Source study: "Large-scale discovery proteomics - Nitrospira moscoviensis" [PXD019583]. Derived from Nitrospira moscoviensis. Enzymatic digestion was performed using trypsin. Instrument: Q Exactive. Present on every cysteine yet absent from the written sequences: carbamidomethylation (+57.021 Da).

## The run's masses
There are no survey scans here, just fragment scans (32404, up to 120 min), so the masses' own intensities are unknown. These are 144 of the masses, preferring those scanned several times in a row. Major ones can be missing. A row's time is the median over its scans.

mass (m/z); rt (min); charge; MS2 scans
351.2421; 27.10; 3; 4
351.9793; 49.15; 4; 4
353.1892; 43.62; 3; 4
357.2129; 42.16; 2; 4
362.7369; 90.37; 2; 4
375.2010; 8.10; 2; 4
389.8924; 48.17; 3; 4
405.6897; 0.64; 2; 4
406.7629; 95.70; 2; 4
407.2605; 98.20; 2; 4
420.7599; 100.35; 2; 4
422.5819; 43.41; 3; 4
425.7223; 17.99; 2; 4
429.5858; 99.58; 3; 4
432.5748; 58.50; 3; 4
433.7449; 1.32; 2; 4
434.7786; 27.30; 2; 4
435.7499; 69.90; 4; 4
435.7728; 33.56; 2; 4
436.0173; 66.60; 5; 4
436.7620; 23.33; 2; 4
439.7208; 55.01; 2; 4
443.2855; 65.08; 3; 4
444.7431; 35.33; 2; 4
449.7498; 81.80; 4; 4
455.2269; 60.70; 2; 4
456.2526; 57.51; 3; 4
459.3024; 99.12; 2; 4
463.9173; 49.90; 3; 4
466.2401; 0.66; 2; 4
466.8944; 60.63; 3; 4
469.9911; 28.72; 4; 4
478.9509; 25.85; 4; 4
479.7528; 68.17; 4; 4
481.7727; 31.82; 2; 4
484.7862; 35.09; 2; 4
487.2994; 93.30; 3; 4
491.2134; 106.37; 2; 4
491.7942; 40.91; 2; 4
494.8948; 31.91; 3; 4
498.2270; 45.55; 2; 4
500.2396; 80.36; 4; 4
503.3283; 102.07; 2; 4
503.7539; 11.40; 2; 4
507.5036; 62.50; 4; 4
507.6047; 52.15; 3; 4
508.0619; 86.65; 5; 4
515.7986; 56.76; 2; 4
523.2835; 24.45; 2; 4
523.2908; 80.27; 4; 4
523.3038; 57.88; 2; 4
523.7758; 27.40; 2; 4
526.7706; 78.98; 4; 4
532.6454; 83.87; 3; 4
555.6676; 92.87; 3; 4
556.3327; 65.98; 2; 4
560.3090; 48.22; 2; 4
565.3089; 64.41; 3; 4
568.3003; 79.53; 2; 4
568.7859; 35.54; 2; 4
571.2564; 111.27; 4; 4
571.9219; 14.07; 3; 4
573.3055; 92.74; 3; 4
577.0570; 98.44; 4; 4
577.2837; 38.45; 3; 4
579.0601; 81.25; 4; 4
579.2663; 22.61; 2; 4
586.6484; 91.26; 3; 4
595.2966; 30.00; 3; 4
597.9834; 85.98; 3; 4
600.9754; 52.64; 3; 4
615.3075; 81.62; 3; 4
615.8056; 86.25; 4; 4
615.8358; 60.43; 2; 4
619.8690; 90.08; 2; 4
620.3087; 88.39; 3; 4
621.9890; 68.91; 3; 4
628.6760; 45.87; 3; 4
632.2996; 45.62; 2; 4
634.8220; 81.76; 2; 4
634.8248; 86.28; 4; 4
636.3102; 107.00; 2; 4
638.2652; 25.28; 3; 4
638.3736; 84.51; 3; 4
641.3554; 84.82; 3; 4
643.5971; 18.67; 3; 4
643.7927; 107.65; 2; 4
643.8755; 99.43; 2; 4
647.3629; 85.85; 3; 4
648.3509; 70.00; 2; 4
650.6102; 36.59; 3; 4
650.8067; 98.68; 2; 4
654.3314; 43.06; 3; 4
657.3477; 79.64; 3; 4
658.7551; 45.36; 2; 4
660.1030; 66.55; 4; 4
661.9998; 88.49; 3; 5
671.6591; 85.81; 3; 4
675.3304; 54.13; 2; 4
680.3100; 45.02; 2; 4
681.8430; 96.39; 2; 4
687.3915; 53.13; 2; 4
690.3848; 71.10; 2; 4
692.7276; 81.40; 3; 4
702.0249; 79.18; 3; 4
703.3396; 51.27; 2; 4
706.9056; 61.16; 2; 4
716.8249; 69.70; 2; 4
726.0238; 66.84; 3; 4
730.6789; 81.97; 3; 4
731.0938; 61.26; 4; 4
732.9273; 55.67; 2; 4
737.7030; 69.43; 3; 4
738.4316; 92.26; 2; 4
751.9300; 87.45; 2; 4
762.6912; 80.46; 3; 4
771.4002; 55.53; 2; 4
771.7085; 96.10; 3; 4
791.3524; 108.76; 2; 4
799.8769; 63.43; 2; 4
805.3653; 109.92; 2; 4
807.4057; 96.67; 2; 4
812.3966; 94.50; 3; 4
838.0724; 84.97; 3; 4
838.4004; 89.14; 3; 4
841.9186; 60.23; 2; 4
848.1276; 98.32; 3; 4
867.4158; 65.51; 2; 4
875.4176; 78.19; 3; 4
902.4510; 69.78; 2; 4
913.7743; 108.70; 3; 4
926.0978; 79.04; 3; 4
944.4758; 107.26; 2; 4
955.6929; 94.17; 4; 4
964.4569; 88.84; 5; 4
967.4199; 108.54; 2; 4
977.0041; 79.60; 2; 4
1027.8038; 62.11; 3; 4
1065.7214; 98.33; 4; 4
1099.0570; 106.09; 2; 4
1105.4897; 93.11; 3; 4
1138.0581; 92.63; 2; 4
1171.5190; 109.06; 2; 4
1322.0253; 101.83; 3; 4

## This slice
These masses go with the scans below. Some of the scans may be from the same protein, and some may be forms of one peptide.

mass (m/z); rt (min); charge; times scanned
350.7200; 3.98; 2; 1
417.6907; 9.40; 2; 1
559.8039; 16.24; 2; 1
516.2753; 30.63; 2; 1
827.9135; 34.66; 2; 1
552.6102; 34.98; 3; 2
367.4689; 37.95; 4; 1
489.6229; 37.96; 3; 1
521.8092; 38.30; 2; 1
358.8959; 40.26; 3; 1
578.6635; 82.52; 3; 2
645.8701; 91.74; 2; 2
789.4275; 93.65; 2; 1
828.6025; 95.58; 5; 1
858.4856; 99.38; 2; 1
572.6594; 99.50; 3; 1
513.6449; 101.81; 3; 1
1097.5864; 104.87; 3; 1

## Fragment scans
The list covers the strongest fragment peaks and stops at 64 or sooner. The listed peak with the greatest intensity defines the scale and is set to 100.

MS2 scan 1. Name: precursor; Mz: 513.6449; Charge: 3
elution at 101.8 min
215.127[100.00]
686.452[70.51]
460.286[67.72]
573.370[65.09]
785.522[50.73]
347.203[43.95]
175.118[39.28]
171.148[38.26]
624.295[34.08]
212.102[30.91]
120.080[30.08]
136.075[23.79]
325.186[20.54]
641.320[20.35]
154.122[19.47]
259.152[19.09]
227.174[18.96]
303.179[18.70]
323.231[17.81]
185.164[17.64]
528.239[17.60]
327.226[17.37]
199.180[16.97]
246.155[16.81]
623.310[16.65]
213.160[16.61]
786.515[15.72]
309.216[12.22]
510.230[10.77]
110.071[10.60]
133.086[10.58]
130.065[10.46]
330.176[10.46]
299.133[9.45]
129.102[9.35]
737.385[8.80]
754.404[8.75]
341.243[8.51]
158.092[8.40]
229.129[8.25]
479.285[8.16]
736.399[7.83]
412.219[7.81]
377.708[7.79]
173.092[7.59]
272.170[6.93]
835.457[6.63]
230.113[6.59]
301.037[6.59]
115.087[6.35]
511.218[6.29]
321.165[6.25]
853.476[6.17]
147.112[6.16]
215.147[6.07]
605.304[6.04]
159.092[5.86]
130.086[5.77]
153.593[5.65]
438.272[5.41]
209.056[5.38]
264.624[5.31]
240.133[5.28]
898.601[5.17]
Best candidate: QTSPNLLVILLTAR
Reliability: 99%
Other possibilities: -
Fragment annotation: y1-NH3 158.092, int TA 173.092, y1 175.118, int LV-CO 185.164, int LL-CO 199.180, b2-H2O 212.102, int LV 213.160, int LL 227.174, y2-NH3 229.129, b2 230.113, y2 246.155, b3-H2O 299.133, int PNL 325.186, y3-NH3 330.176, y3 347.203, int SPNL 412.219, int PNLL 438.272, y4 460.286, b5-H2O 510.230, b5-NH3 511.218, b5 528.239, y5 573.370, b6-H2O 623.310, b6-NH3 624.295, b6 641.320, y6 686.452, b7-H2O 736.399, b7-NH3 737.385, b7 754.404, y7 785.522, b8-H2O 835.457, b8 853.476, y8 898.601

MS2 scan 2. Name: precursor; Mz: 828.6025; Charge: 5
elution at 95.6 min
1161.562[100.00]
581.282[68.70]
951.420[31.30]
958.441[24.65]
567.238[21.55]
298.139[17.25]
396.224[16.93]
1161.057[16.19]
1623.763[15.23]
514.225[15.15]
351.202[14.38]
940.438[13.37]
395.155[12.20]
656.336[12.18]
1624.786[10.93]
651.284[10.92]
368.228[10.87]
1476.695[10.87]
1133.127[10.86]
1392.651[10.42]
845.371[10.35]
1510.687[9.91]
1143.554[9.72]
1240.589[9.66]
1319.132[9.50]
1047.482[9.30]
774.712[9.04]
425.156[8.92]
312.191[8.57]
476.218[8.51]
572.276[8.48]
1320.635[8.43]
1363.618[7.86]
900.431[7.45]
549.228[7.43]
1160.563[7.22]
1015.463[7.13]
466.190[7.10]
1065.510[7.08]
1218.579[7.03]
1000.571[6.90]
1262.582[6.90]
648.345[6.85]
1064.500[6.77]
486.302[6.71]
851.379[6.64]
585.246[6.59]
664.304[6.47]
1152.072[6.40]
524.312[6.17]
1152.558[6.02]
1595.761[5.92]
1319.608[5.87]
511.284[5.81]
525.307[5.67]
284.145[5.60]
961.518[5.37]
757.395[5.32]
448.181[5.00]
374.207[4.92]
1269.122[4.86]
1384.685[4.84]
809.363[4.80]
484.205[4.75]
Best candidate: no peptide assigned
A peptide near this m/z would explain some peaks: EGPEATPYLPNAIFTTNPFVRPDDYGIPITAQHHDDK (5+), giving b5 484.205, y4 514.225, y5 651.284, b8 845.371, y10 1161.562, b12 1240.589

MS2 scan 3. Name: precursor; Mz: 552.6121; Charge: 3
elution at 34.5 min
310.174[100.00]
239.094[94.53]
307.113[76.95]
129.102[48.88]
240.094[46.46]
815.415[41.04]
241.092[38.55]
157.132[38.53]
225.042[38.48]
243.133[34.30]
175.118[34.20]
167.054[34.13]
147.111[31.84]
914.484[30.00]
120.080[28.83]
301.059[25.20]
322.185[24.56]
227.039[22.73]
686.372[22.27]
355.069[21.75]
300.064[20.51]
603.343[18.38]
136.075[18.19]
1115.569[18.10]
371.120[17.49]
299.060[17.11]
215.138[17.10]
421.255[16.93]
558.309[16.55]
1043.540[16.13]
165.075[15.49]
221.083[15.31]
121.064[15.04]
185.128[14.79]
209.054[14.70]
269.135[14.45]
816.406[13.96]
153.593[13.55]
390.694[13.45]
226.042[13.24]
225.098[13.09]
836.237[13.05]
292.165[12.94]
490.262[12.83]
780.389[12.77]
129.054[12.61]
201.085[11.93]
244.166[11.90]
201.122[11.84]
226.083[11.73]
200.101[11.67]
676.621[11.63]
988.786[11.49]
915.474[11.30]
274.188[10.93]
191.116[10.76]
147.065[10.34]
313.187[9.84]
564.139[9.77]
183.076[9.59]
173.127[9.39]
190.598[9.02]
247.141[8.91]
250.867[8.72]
Best candidate: IAQNNAEVEQHVFR with an M+1 precursor
Reliability: 95%
Other possibilities: -
Fragment annotation: imm F 120.080, a2 157.132, y1 175.118, b2 185.128, b3 313.187, y2 322.185, y3 421.255, y4 558.309, y5 686.372, y6 815.415, y7 914.484

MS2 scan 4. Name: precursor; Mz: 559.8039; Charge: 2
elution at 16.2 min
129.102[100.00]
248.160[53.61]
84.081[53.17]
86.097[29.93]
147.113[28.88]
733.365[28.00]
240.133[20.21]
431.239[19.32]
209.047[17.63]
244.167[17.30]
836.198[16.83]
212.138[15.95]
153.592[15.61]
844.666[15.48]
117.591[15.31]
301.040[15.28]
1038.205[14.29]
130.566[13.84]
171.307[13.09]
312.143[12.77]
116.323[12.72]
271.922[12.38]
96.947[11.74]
Best candidate: GTVKDAVEATK
Reliability: 90%
Other possibilities: -
Fragment annotation: imm K-NH3 84.081, y1-H2O 129.102, y1 147.113, b3-H2O 240.133, y2 248.160, y8++ 431.239, y7 733.365

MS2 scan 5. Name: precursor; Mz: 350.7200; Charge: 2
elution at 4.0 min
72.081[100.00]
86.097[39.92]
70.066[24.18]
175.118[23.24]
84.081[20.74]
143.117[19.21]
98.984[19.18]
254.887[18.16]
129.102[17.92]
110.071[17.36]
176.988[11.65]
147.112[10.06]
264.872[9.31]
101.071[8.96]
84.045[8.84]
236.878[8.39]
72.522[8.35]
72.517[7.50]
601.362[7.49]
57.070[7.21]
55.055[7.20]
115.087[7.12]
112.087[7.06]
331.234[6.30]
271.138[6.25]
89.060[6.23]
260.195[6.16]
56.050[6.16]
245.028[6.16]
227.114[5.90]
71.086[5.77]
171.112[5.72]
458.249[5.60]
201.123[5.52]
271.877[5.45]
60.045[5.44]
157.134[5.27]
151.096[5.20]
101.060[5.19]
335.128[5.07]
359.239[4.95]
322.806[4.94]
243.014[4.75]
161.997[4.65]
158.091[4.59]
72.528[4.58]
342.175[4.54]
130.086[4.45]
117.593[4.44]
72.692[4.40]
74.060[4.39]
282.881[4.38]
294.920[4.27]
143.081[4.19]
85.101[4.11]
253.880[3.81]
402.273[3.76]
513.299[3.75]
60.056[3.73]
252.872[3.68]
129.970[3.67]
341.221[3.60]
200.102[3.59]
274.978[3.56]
Best candidate: VAQAALK
Reliability: 99%
Other possibilities: -
Fragment annotation: imm V 72.081, imm Q-NH3 84.045, imm K-NH3 84.081, imm L/I 86.097, imm Q 101.071, y1-H2O 129.102, y1-NH3 130.086, a2 143.117, y1 147.112, b2 171.112, y2 260.195, int AQA 271.138, y3 331.234, int AQAA 342.175, y4 402.273, y5-NH3 513.299, y6 601.362

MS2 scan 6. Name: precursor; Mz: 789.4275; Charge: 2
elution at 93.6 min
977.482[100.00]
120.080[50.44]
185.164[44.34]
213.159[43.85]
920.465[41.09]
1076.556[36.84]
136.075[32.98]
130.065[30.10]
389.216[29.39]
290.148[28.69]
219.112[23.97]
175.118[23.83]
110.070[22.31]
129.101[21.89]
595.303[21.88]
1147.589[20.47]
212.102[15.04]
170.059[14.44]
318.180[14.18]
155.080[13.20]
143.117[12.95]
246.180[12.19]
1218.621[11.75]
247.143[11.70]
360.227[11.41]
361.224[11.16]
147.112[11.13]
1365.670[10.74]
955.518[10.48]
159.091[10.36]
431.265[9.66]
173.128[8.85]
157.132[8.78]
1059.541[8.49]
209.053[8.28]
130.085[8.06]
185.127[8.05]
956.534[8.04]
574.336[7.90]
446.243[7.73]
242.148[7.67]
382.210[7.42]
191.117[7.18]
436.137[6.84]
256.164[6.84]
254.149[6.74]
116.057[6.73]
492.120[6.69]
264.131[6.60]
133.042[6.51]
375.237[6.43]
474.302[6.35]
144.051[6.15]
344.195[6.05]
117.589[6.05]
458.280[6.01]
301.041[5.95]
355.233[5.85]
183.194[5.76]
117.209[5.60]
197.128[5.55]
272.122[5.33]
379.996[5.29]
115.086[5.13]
Best candidate: IVFAAVGPVEFCLR
Reliability: 99%
Other possibilities: -
Fragment annotation: imm F 120.080, imm C(cam) 133.042, int GP 155.080, y1 175.118, a2 185.164, int FA-CO 191.117, int PV 197.128, b2 213.159, int FA 219.112, int AAV 242.148, int VF 247.143, int VGP 254.149, int FAA 290.148, int VFA 318.180, b3 360.227, int VFAA 389.216, b4 431.265, y4 595.303, y7 920.465, y8 977.482, y9 1076.556, y10 1147.589, y11 1218.621

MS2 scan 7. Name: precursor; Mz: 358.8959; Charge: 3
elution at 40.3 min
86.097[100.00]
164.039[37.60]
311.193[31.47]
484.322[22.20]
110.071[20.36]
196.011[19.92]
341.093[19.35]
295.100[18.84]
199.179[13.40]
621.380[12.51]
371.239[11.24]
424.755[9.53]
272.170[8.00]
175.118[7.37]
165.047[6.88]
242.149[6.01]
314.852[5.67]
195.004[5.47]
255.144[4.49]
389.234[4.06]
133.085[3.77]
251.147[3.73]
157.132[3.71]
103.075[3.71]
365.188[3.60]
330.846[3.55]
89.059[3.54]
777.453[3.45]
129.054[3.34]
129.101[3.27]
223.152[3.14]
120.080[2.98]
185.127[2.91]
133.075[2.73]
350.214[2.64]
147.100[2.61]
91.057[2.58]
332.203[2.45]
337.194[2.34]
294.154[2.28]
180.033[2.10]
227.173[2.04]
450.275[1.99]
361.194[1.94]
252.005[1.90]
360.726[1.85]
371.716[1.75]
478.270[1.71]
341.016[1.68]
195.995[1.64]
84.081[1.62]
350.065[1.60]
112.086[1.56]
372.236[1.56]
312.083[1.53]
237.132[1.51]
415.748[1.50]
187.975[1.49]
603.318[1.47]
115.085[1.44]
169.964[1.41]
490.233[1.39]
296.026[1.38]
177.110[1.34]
Best candidate: ILAGVHLVPR
Reliability: 99%
Other possibilities: -
Fragment annotation: imm L/I 86.097, imm H 110.071, imm R-NH3 112.086, int LA-CO 157.132, y1 175.118, int LA 185.127, a2 199.179, int HL-CO 223.152, b2 227.173, int VH 237.132, int LAG 242.149, int HL 251.147, y2-NH3 255.144, y2 272.170, int GVH 294.154, y5++ 311.193, int VHL 350.214, y6++ 360.726, int AGVH 365.188, y3 371.239, y7++ 389.234, y8++ 424.755, y4 484.322, y5 621.380

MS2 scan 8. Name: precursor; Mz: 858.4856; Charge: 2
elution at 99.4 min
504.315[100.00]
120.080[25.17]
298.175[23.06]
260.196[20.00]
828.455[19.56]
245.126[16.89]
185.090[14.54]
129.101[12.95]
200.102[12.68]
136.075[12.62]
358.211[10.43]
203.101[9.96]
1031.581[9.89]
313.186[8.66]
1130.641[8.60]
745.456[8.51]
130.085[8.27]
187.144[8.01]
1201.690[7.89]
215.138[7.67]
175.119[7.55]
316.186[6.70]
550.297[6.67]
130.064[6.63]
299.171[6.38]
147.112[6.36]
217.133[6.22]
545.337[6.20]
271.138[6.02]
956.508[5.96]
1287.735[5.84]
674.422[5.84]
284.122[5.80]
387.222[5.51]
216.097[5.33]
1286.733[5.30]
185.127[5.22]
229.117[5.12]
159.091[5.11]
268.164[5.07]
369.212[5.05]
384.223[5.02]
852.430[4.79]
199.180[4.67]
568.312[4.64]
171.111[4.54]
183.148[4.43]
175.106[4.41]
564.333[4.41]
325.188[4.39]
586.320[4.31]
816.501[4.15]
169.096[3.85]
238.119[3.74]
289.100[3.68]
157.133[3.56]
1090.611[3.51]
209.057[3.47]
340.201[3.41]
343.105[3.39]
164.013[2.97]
Best candidate: TTLAQAVSQAAGIPFLK
Reliability: 99%
Other possibilities: -
Fragment annotation: imm F 120.080, y1-H2O 129.101, y1-NH3 130.085, y1 147.112, int LA-CO 157.133, int AV 171.111, a2 175.106, b2-H2O 185.090, int LA 185.127, int TL-CO 187.144, int AQ 200.102, b2 203.101, int TL 215.138, int SQ 216.097, int PF-CO 217.133, int PF 245.126, y2 260.196, int GIP 268.164, int AQA 271.138, b3-H2O 298.175, int QAV 299.171, int LAQ 313.186, b3 316.186, int IPF 358.211, b4-H2O 369.212, int LAQA 384.223, b4 387.222, y4 504.315, b6-H2O 568.312, b6 586.320, y6 674.422, y7 745.456, y8 816.501, y10 1031.581, y11 1130.641, y12 1201.690

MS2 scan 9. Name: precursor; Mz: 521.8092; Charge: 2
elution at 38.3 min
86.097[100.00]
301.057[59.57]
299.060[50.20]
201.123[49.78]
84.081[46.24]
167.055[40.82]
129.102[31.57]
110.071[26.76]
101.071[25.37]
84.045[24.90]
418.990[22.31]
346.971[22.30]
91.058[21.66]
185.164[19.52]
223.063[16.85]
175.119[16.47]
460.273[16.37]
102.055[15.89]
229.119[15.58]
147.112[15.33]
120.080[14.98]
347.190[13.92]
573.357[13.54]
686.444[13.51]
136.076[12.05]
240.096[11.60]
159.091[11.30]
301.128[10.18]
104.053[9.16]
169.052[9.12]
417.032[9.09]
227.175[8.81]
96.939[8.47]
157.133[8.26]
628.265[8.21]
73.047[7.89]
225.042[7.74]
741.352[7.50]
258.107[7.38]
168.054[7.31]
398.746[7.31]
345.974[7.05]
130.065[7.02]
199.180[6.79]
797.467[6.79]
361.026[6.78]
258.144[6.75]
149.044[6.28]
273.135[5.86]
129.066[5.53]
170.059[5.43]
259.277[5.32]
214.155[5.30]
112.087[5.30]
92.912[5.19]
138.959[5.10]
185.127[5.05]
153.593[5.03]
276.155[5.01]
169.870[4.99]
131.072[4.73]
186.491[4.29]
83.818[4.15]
Best candidate: VEQILLAEK
Reliability: 99%
Other possibilities: -
Fragment annotation: imm E-H2O 84.045, imm K-NH3 84.081, imm L/I 86.097, imm Q 101.071, imm E 102.055, y1-H2O 129.102, y1 147.112, a2 201.123, b2 229.119, y2-H2O 258.144, y2 276.155, y3 347.190, y7-H2O++ 398.746, y4 460.273, y5 573.357, y6 686.444, y7-NH3 797.467

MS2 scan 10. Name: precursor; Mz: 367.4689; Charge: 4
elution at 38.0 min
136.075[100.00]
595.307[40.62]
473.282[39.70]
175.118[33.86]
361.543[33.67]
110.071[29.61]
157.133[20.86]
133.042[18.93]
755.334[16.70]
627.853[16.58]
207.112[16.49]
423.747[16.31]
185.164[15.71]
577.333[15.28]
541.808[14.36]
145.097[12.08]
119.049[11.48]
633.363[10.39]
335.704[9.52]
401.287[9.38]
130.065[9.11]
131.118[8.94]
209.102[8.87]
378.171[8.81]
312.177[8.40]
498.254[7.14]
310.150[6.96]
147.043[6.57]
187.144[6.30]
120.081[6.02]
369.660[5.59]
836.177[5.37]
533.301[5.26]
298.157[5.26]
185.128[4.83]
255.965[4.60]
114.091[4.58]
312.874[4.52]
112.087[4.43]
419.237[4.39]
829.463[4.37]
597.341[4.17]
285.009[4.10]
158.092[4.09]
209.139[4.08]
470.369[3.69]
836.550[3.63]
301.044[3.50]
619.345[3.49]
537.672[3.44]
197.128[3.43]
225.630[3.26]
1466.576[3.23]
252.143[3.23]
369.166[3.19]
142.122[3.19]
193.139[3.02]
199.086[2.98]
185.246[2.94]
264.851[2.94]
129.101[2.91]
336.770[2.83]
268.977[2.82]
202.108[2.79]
Best candidate: VITAHVGRPFTIR
Reliability: 99%
Other possibilities: -
Fragment annotation: imm H 110.071, imm R-NH3 112.087, imm F 120.081, y1-NH3 158.092, y1 175.118, a2 185.164, int TAH 310.150, y9+++ 361.543, y7++ 423.747, y8++ 473.282, y9-NH3++ 533.301, y9++ 541.808, y10++ 577.333, y11-NH3++ 619.345, y11++ 627.853, y5 633.363, y7-NH3 829.463

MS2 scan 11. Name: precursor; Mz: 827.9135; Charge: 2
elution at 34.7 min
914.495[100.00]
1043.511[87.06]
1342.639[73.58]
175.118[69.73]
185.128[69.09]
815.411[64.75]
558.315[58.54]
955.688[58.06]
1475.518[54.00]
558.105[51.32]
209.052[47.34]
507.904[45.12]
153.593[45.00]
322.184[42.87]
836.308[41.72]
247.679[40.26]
Best candidate: IAQNNAEVEQHVFR
Reliability: 99%
Other possibilities: -
Fragment annotation: y1 175.118, b2 185.128, y2 322.184, y4 558.315, y6 815.411, y7 914.495, y8 1043.511, y11 1342.639

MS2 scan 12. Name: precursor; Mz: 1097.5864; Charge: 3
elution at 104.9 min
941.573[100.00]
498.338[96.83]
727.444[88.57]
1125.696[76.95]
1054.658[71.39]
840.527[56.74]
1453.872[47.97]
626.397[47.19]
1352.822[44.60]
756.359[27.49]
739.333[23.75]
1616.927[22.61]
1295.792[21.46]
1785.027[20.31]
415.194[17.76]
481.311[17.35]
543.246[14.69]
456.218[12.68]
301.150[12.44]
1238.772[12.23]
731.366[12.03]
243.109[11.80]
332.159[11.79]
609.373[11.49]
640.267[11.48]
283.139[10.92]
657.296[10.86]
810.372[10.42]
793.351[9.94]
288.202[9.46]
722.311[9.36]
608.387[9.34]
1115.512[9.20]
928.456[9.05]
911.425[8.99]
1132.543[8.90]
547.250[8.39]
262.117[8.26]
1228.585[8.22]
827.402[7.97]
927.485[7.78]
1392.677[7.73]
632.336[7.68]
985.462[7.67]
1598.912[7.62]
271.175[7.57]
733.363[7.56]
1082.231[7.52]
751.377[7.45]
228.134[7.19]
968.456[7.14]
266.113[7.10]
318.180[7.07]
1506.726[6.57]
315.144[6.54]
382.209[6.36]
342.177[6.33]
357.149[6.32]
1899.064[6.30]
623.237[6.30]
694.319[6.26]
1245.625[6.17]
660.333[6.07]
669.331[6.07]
Best candidate: SNVNQNVATGFLFNPAYTGGLALTLTQPLLR
Reliability: 99%
Other possibilities: -
Fragment annotation: int GGL 228.134, int NQ 243.109, int FN 262.117, y2-NH3 271.175, b3-H2O 283.139, y2 288.202, b3 301.150, int GFL 318.180, int PAY 332.159, int VNQ 342.177, int NQN 357.149, b4 415.194, int NVNQ 456.218, y4-NH3 481.311, y4 498.338, b5 543.246, int PAYTGG 547.250, y5-NH3 609.373, y5 626.397, b6-NH3 640.267, b6 657.296, y6 727.444, b7-NH3 739.333, b7 756.359, b8-NH3 810.372, b8 827.402, y7 840.527, b9-NH3 911.425, b9 928.456, y8 941.573, b10-NH3 968.456, b10 985.462, y9 1054.658, b11-NH3 1115.512, y10 1125.696, b11 1132.543, b12-NH3 1228.585, y11 1238.772, b12 1245.625, y12 1295.792, y13 1352.822, b13 1392.677, y14 1453.872, b14 1506.726, y15-H2O 1598.912, y15 1616.927, y17 1785.027, y18 1899.064

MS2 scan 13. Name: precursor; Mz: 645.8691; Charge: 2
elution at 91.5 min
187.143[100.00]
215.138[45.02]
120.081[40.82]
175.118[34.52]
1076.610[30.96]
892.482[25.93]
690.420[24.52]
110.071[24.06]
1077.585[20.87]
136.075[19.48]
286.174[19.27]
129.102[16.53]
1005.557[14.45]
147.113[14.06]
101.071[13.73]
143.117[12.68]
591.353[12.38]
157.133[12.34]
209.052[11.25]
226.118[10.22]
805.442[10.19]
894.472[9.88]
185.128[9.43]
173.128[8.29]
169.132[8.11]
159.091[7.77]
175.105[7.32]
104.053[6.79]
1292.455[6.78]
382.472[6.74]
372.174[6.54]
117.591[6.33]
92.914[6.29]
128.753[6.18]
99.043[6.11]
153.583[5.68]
Best candidate: TIALSDVVAVFR
Reliability: 99%
Other possibilities: -
Fragment annotation: imm F 120.081, int IA-CO 157.133, y1 175.118, int IA 185.128, a2 187.143, b2 215.138, b3 286.174, y5 591.353, y6 690.420, y7 805.442, y8 892.482, y9 1005.557, y10 1076.610

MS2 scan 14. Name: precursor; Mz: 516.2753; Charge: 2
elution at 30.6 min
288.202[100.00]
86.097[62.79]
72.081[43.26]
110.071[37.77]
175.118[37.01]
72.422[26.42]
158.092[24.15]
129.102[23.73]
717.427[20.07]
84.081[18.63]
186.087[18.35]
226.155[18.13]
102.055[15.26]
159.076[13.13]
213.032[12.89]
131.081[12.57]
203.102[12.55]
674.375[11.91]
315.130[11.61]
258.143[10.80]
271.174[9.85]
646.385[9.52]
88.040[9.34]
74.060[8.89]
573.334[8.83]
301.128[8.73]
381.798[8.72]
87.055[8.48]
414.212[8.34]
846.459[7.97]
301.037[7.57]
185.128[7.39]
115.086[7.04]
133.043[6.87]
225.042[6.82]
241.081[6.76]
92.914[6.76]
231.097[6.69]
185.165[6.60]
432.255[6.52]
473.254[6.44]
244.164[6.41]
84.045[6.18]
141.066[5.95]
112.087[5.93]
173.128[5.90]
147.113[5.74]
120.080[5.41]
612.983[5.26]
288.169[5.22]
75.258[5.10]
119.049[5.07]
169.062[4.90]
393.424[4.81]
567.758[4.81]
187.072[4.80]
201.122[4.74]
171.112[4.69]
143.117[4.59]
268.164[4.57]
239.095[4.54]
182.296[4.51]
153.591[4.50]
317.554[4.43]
Best candidate: NAEATLASVR
Reliability: 99%
Other possibilities: -
Fragment annotation: imm V 72.081, imm T 74.060, imm E-H2O 84.045, imm L/I 86.097, a1 87.055, imm E 102.055, imm R-NH3 112.087, a2 158.092, b2-NH3 169.062, y1 175.118, b2 186.087, int ASV 258.143, b3 315.130, y4 432.255, y6 646.385, y7 717.427, y8 846.459

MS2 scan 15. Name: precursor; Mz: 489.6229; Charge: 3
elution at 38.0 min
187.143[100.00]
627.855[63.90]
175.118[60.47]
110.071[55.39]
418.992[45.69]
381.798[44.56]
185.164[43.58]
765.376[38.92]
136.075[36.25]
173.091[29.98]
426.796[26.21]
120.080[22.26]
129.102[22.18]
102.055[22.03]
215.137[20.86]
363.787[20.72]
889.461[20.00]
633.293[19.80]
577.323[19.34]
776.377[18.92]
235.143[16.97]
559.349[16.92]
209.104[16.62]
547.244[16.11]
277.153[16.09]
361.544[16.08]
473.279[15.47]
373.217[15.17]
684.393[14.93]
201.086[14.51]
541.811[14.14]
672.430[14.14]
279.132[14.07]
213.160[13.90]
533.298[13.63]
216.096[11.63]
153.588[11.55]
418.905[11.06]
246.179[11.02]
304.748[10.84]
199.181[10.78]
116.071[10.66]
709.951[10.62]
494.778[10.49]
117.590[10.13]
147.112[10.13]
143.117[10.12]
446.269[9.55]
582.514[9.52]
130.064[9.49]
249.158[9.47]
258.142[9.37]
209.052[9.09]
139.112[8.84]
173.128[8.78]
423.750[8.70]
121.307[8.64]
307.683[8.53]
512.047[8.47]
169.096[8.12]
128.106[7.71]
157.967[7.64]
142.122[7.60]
The same neutral mass as scan 10, in a different charge state and at about the same time. Shared peaks include scan 10's y1, y7++, y8++, y9++, y10++ and y11++.
Best candidate: VITAHVGRPFTIR
Reliability: 99%
Other possibilities: -
Fragment annotation: imm H 110.071, imm F 120.080, y1 175.118, a2 185.164, b2 213.160, y11+++ 418.905, y7++ 423.750, y8++ 473.279, y9-NH3++ 533.298, y9++ 541.811, y10++ 577.323, y11++ 627.855, y12++ 684.393

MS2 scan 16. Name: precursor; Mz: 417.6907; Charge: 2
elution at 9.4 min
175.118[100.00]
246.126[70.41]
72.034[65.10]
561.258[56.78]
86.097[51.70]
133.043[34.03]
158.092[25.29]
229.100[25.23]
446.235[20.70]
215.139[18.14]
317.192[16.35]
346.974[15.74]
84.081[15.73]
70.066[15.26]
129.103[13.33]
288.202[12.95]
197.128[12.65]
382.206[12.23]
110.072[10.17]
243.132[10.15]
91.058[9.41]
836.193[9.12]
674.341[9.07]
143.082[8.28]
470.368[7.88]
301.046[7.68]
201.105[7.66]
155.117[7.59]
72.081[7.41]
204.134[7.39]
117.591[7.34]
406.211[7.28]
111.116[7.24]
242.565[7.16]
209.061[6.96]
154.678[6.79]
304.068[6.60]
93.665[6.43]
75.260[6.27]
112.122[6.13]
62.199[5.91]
Best candidate: CLDEAAR
Reliability: 99%
Other possibilities: -
Fragment annotation: imm L/I 86.097, a1 133.043, int AA 143.082, y1-NH3 158.092, y1 175.118, a2 246.126, y3 317.192, y4 446.235, y5 561.258, y6 674.341

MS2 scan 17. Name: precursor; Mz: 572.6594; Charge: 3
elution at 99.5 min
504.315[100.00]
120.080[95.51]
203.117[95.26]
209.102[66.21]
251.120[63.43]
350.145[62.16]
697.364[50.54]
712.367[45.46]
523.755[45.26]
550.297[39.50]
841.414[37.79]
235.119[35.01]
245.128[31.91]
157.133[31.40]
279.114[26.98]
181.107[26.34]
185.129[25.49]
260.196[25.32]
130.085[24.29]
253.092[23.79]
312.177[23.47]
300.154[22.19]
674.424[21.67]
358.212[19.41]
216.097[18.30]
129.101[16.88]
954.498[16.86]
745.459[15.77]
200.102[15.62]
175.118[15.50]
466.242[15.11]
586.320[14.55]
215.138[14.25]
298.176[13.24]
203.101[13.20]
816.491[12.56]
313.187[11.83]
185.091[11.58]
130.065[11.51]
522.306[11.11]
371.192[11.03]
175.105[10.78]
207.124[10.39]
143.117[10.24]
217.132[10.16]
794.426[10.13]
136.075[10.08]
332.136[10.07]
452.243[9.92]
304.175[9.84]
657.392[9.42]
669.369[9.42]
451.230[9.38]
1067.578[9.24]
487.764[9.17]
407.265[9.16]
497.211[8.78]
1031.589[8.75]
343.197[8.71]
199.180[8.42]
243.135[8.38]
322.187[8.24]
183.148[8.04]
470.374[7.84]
The same neutral mass as scan 8, at another charge and at about the same time. The peaks in common include that scan's b2, b6, y2, y4, y6, y7, y8 and y10.
Best candidate: TTLAQAVSQAAGIPFLK
Reliability: 99%
Other possibilities: -
Fragment annotation: imm F 120.080, y1-H2O 129.101, y1-NH3 130.085, a2 175.105, b2-H2O 185.091, int AAG 200.102, b2 203.101, y2 260.196, b3-H2O 298.176, int LAQ 313.187, int IPF 358.212, y3 407.265, y4 504.315, b6 586.320, y6-NH3 657.392, y6 674.424, y7 745.459, y8 816.491, b10-NH3 954.498, y10 1031.589

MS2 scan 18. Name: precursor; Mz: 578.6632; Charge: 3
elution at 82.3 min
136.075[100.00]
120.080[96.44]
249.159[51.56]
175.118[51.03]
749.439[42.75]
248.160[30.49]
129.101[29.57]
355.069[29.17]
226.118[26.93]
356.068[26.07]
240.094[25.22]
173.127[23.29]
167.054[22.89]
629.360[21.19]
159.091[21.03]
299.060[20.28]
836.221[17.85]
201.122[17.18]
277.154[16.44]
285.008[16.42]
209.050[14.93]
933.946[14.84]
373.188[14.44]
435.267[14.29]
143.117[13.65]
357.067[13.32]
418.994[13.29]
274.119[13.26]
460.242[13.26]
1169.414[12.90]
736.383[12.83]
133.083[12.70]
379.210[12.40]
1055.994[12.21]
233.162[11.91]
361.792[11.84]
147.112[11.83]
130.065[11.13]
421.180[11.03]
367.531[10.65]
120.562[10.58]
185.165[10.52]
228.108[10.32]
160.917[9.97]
Best candidate: YLSLPQFLALKPDTK
Reliability: 90%
Other possibilities: -
Fragment annotation: imm F 120.080, y1-H2O 129.101, imm Y 136.075, y1 147.112, y2 248.160, a2 249.159, b2 277.154, int PQF 373.188, y4 460.242, y11++ 629.360

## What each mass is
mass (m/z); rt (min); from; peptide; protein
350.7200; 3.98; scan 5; VAQAALK; Putative Outer membrane efflux protein (A0A0K2GGL0)
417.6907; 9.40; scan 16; CLDEAAR; Uncharacterized protein (A0A0K2GC07)
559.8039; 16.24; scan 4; GTVKDAVEATK; Sigma-54 dependent transcriptional regulator (A0A0K2GG98)
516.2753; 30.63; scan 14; NAEATLASVR; Putative Outer membrane efflux protein (A0A0K2GGL0)
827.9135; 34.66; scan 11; IAQNNAEVEQHVFR; Putative Outer membrane efflux protein (A0A0K2GGL0)
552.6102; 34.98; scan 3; IAQNNAEVEQHVFR with an M+1 precursor; Putative Outer membrane efflux protein (A0A0K2GGL0)
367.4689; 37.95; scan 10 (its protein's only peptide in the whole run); VITAHVGRPFTIR; Proteinase inhibitor I42 chagasin domain-containing protein (A0A0K2GIU6) (rests on one peptide)
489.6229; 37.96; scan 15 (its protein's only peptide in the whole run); VITAHVGRPFTIR; Proteinase inhibitor I42 chagasin domain-containing protein (A0A0K2GIU6) (rests on one peptide)
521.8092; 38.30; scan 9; VEQILLAEK; Putative Outer membrane efflux protein (A0A0K2GGL0)
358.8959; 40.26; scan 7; ILAGVHLVPR; Shikimate kinase (A0A0K2GFU0)
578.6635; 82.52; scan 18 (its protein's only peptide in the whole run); YLSLPQFLALKPDTK; Uncharacterized protein (A0A0K2GA57) (rests on one peptide)
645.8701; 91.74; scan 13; TIALSDVVAVFR; Uncharacterized protein (A0A0K2GC07)
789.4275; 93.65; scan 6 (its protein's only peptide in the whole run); IVFAAVGPVEFCLR; Uncharacterized protein (A0A0K2G9K0) (rests on one peptide)
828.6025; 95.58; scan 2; no label; -
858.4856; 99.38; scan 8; TTLAQAVSQAAGIPFLK; Shikimate kinase (A0A0K2GFU0)
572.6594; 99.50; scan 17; TTLAQAVSQAAGIPFLK; Shikimate kinase (A0A0K2GFU0)
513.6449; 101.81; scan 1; QTSPNLLVILLTAR; Sigma-54 dependent transcriptional regulator (A0A0K2GG98)
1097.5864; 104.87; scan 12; SNVNQNVATGFLFNPAYTGGLALTLTQPLLR; Putative Outer membrane efflux protein (A0A0K2GGL0)

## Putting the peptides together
- Scans 1 and 4: 2 peptides of Sigma-54 dependent transcriptional regulator (NITMOv2_3257, A0A0K2GG98). These scans cover residues 70-94 of its 467 residues.
- Scans 3, 5, 9, 11, 12 and 14: 5 peptides of Putative Outer membrane efflux protein (NITMOv2_3577, A0A0K2GGL0). These scans cover residues 147-177, 190-203, 229-235, 269-277 and 415-424 of its 520 residues.
- Scans 7, 8 and 17: 2 peptides of Shikimate kinase (NITMOv2_3438, A0A0K2GFU0). These scans cover residues 20-36 and 165-174 of its 195 residues.
- Scans 13 and 16: 2 peptides of Uncharacterized protein (NITMOv2_2063, A0A0K2GC07). These scans cover residues 29-35 and 107-118 of its 121 residues.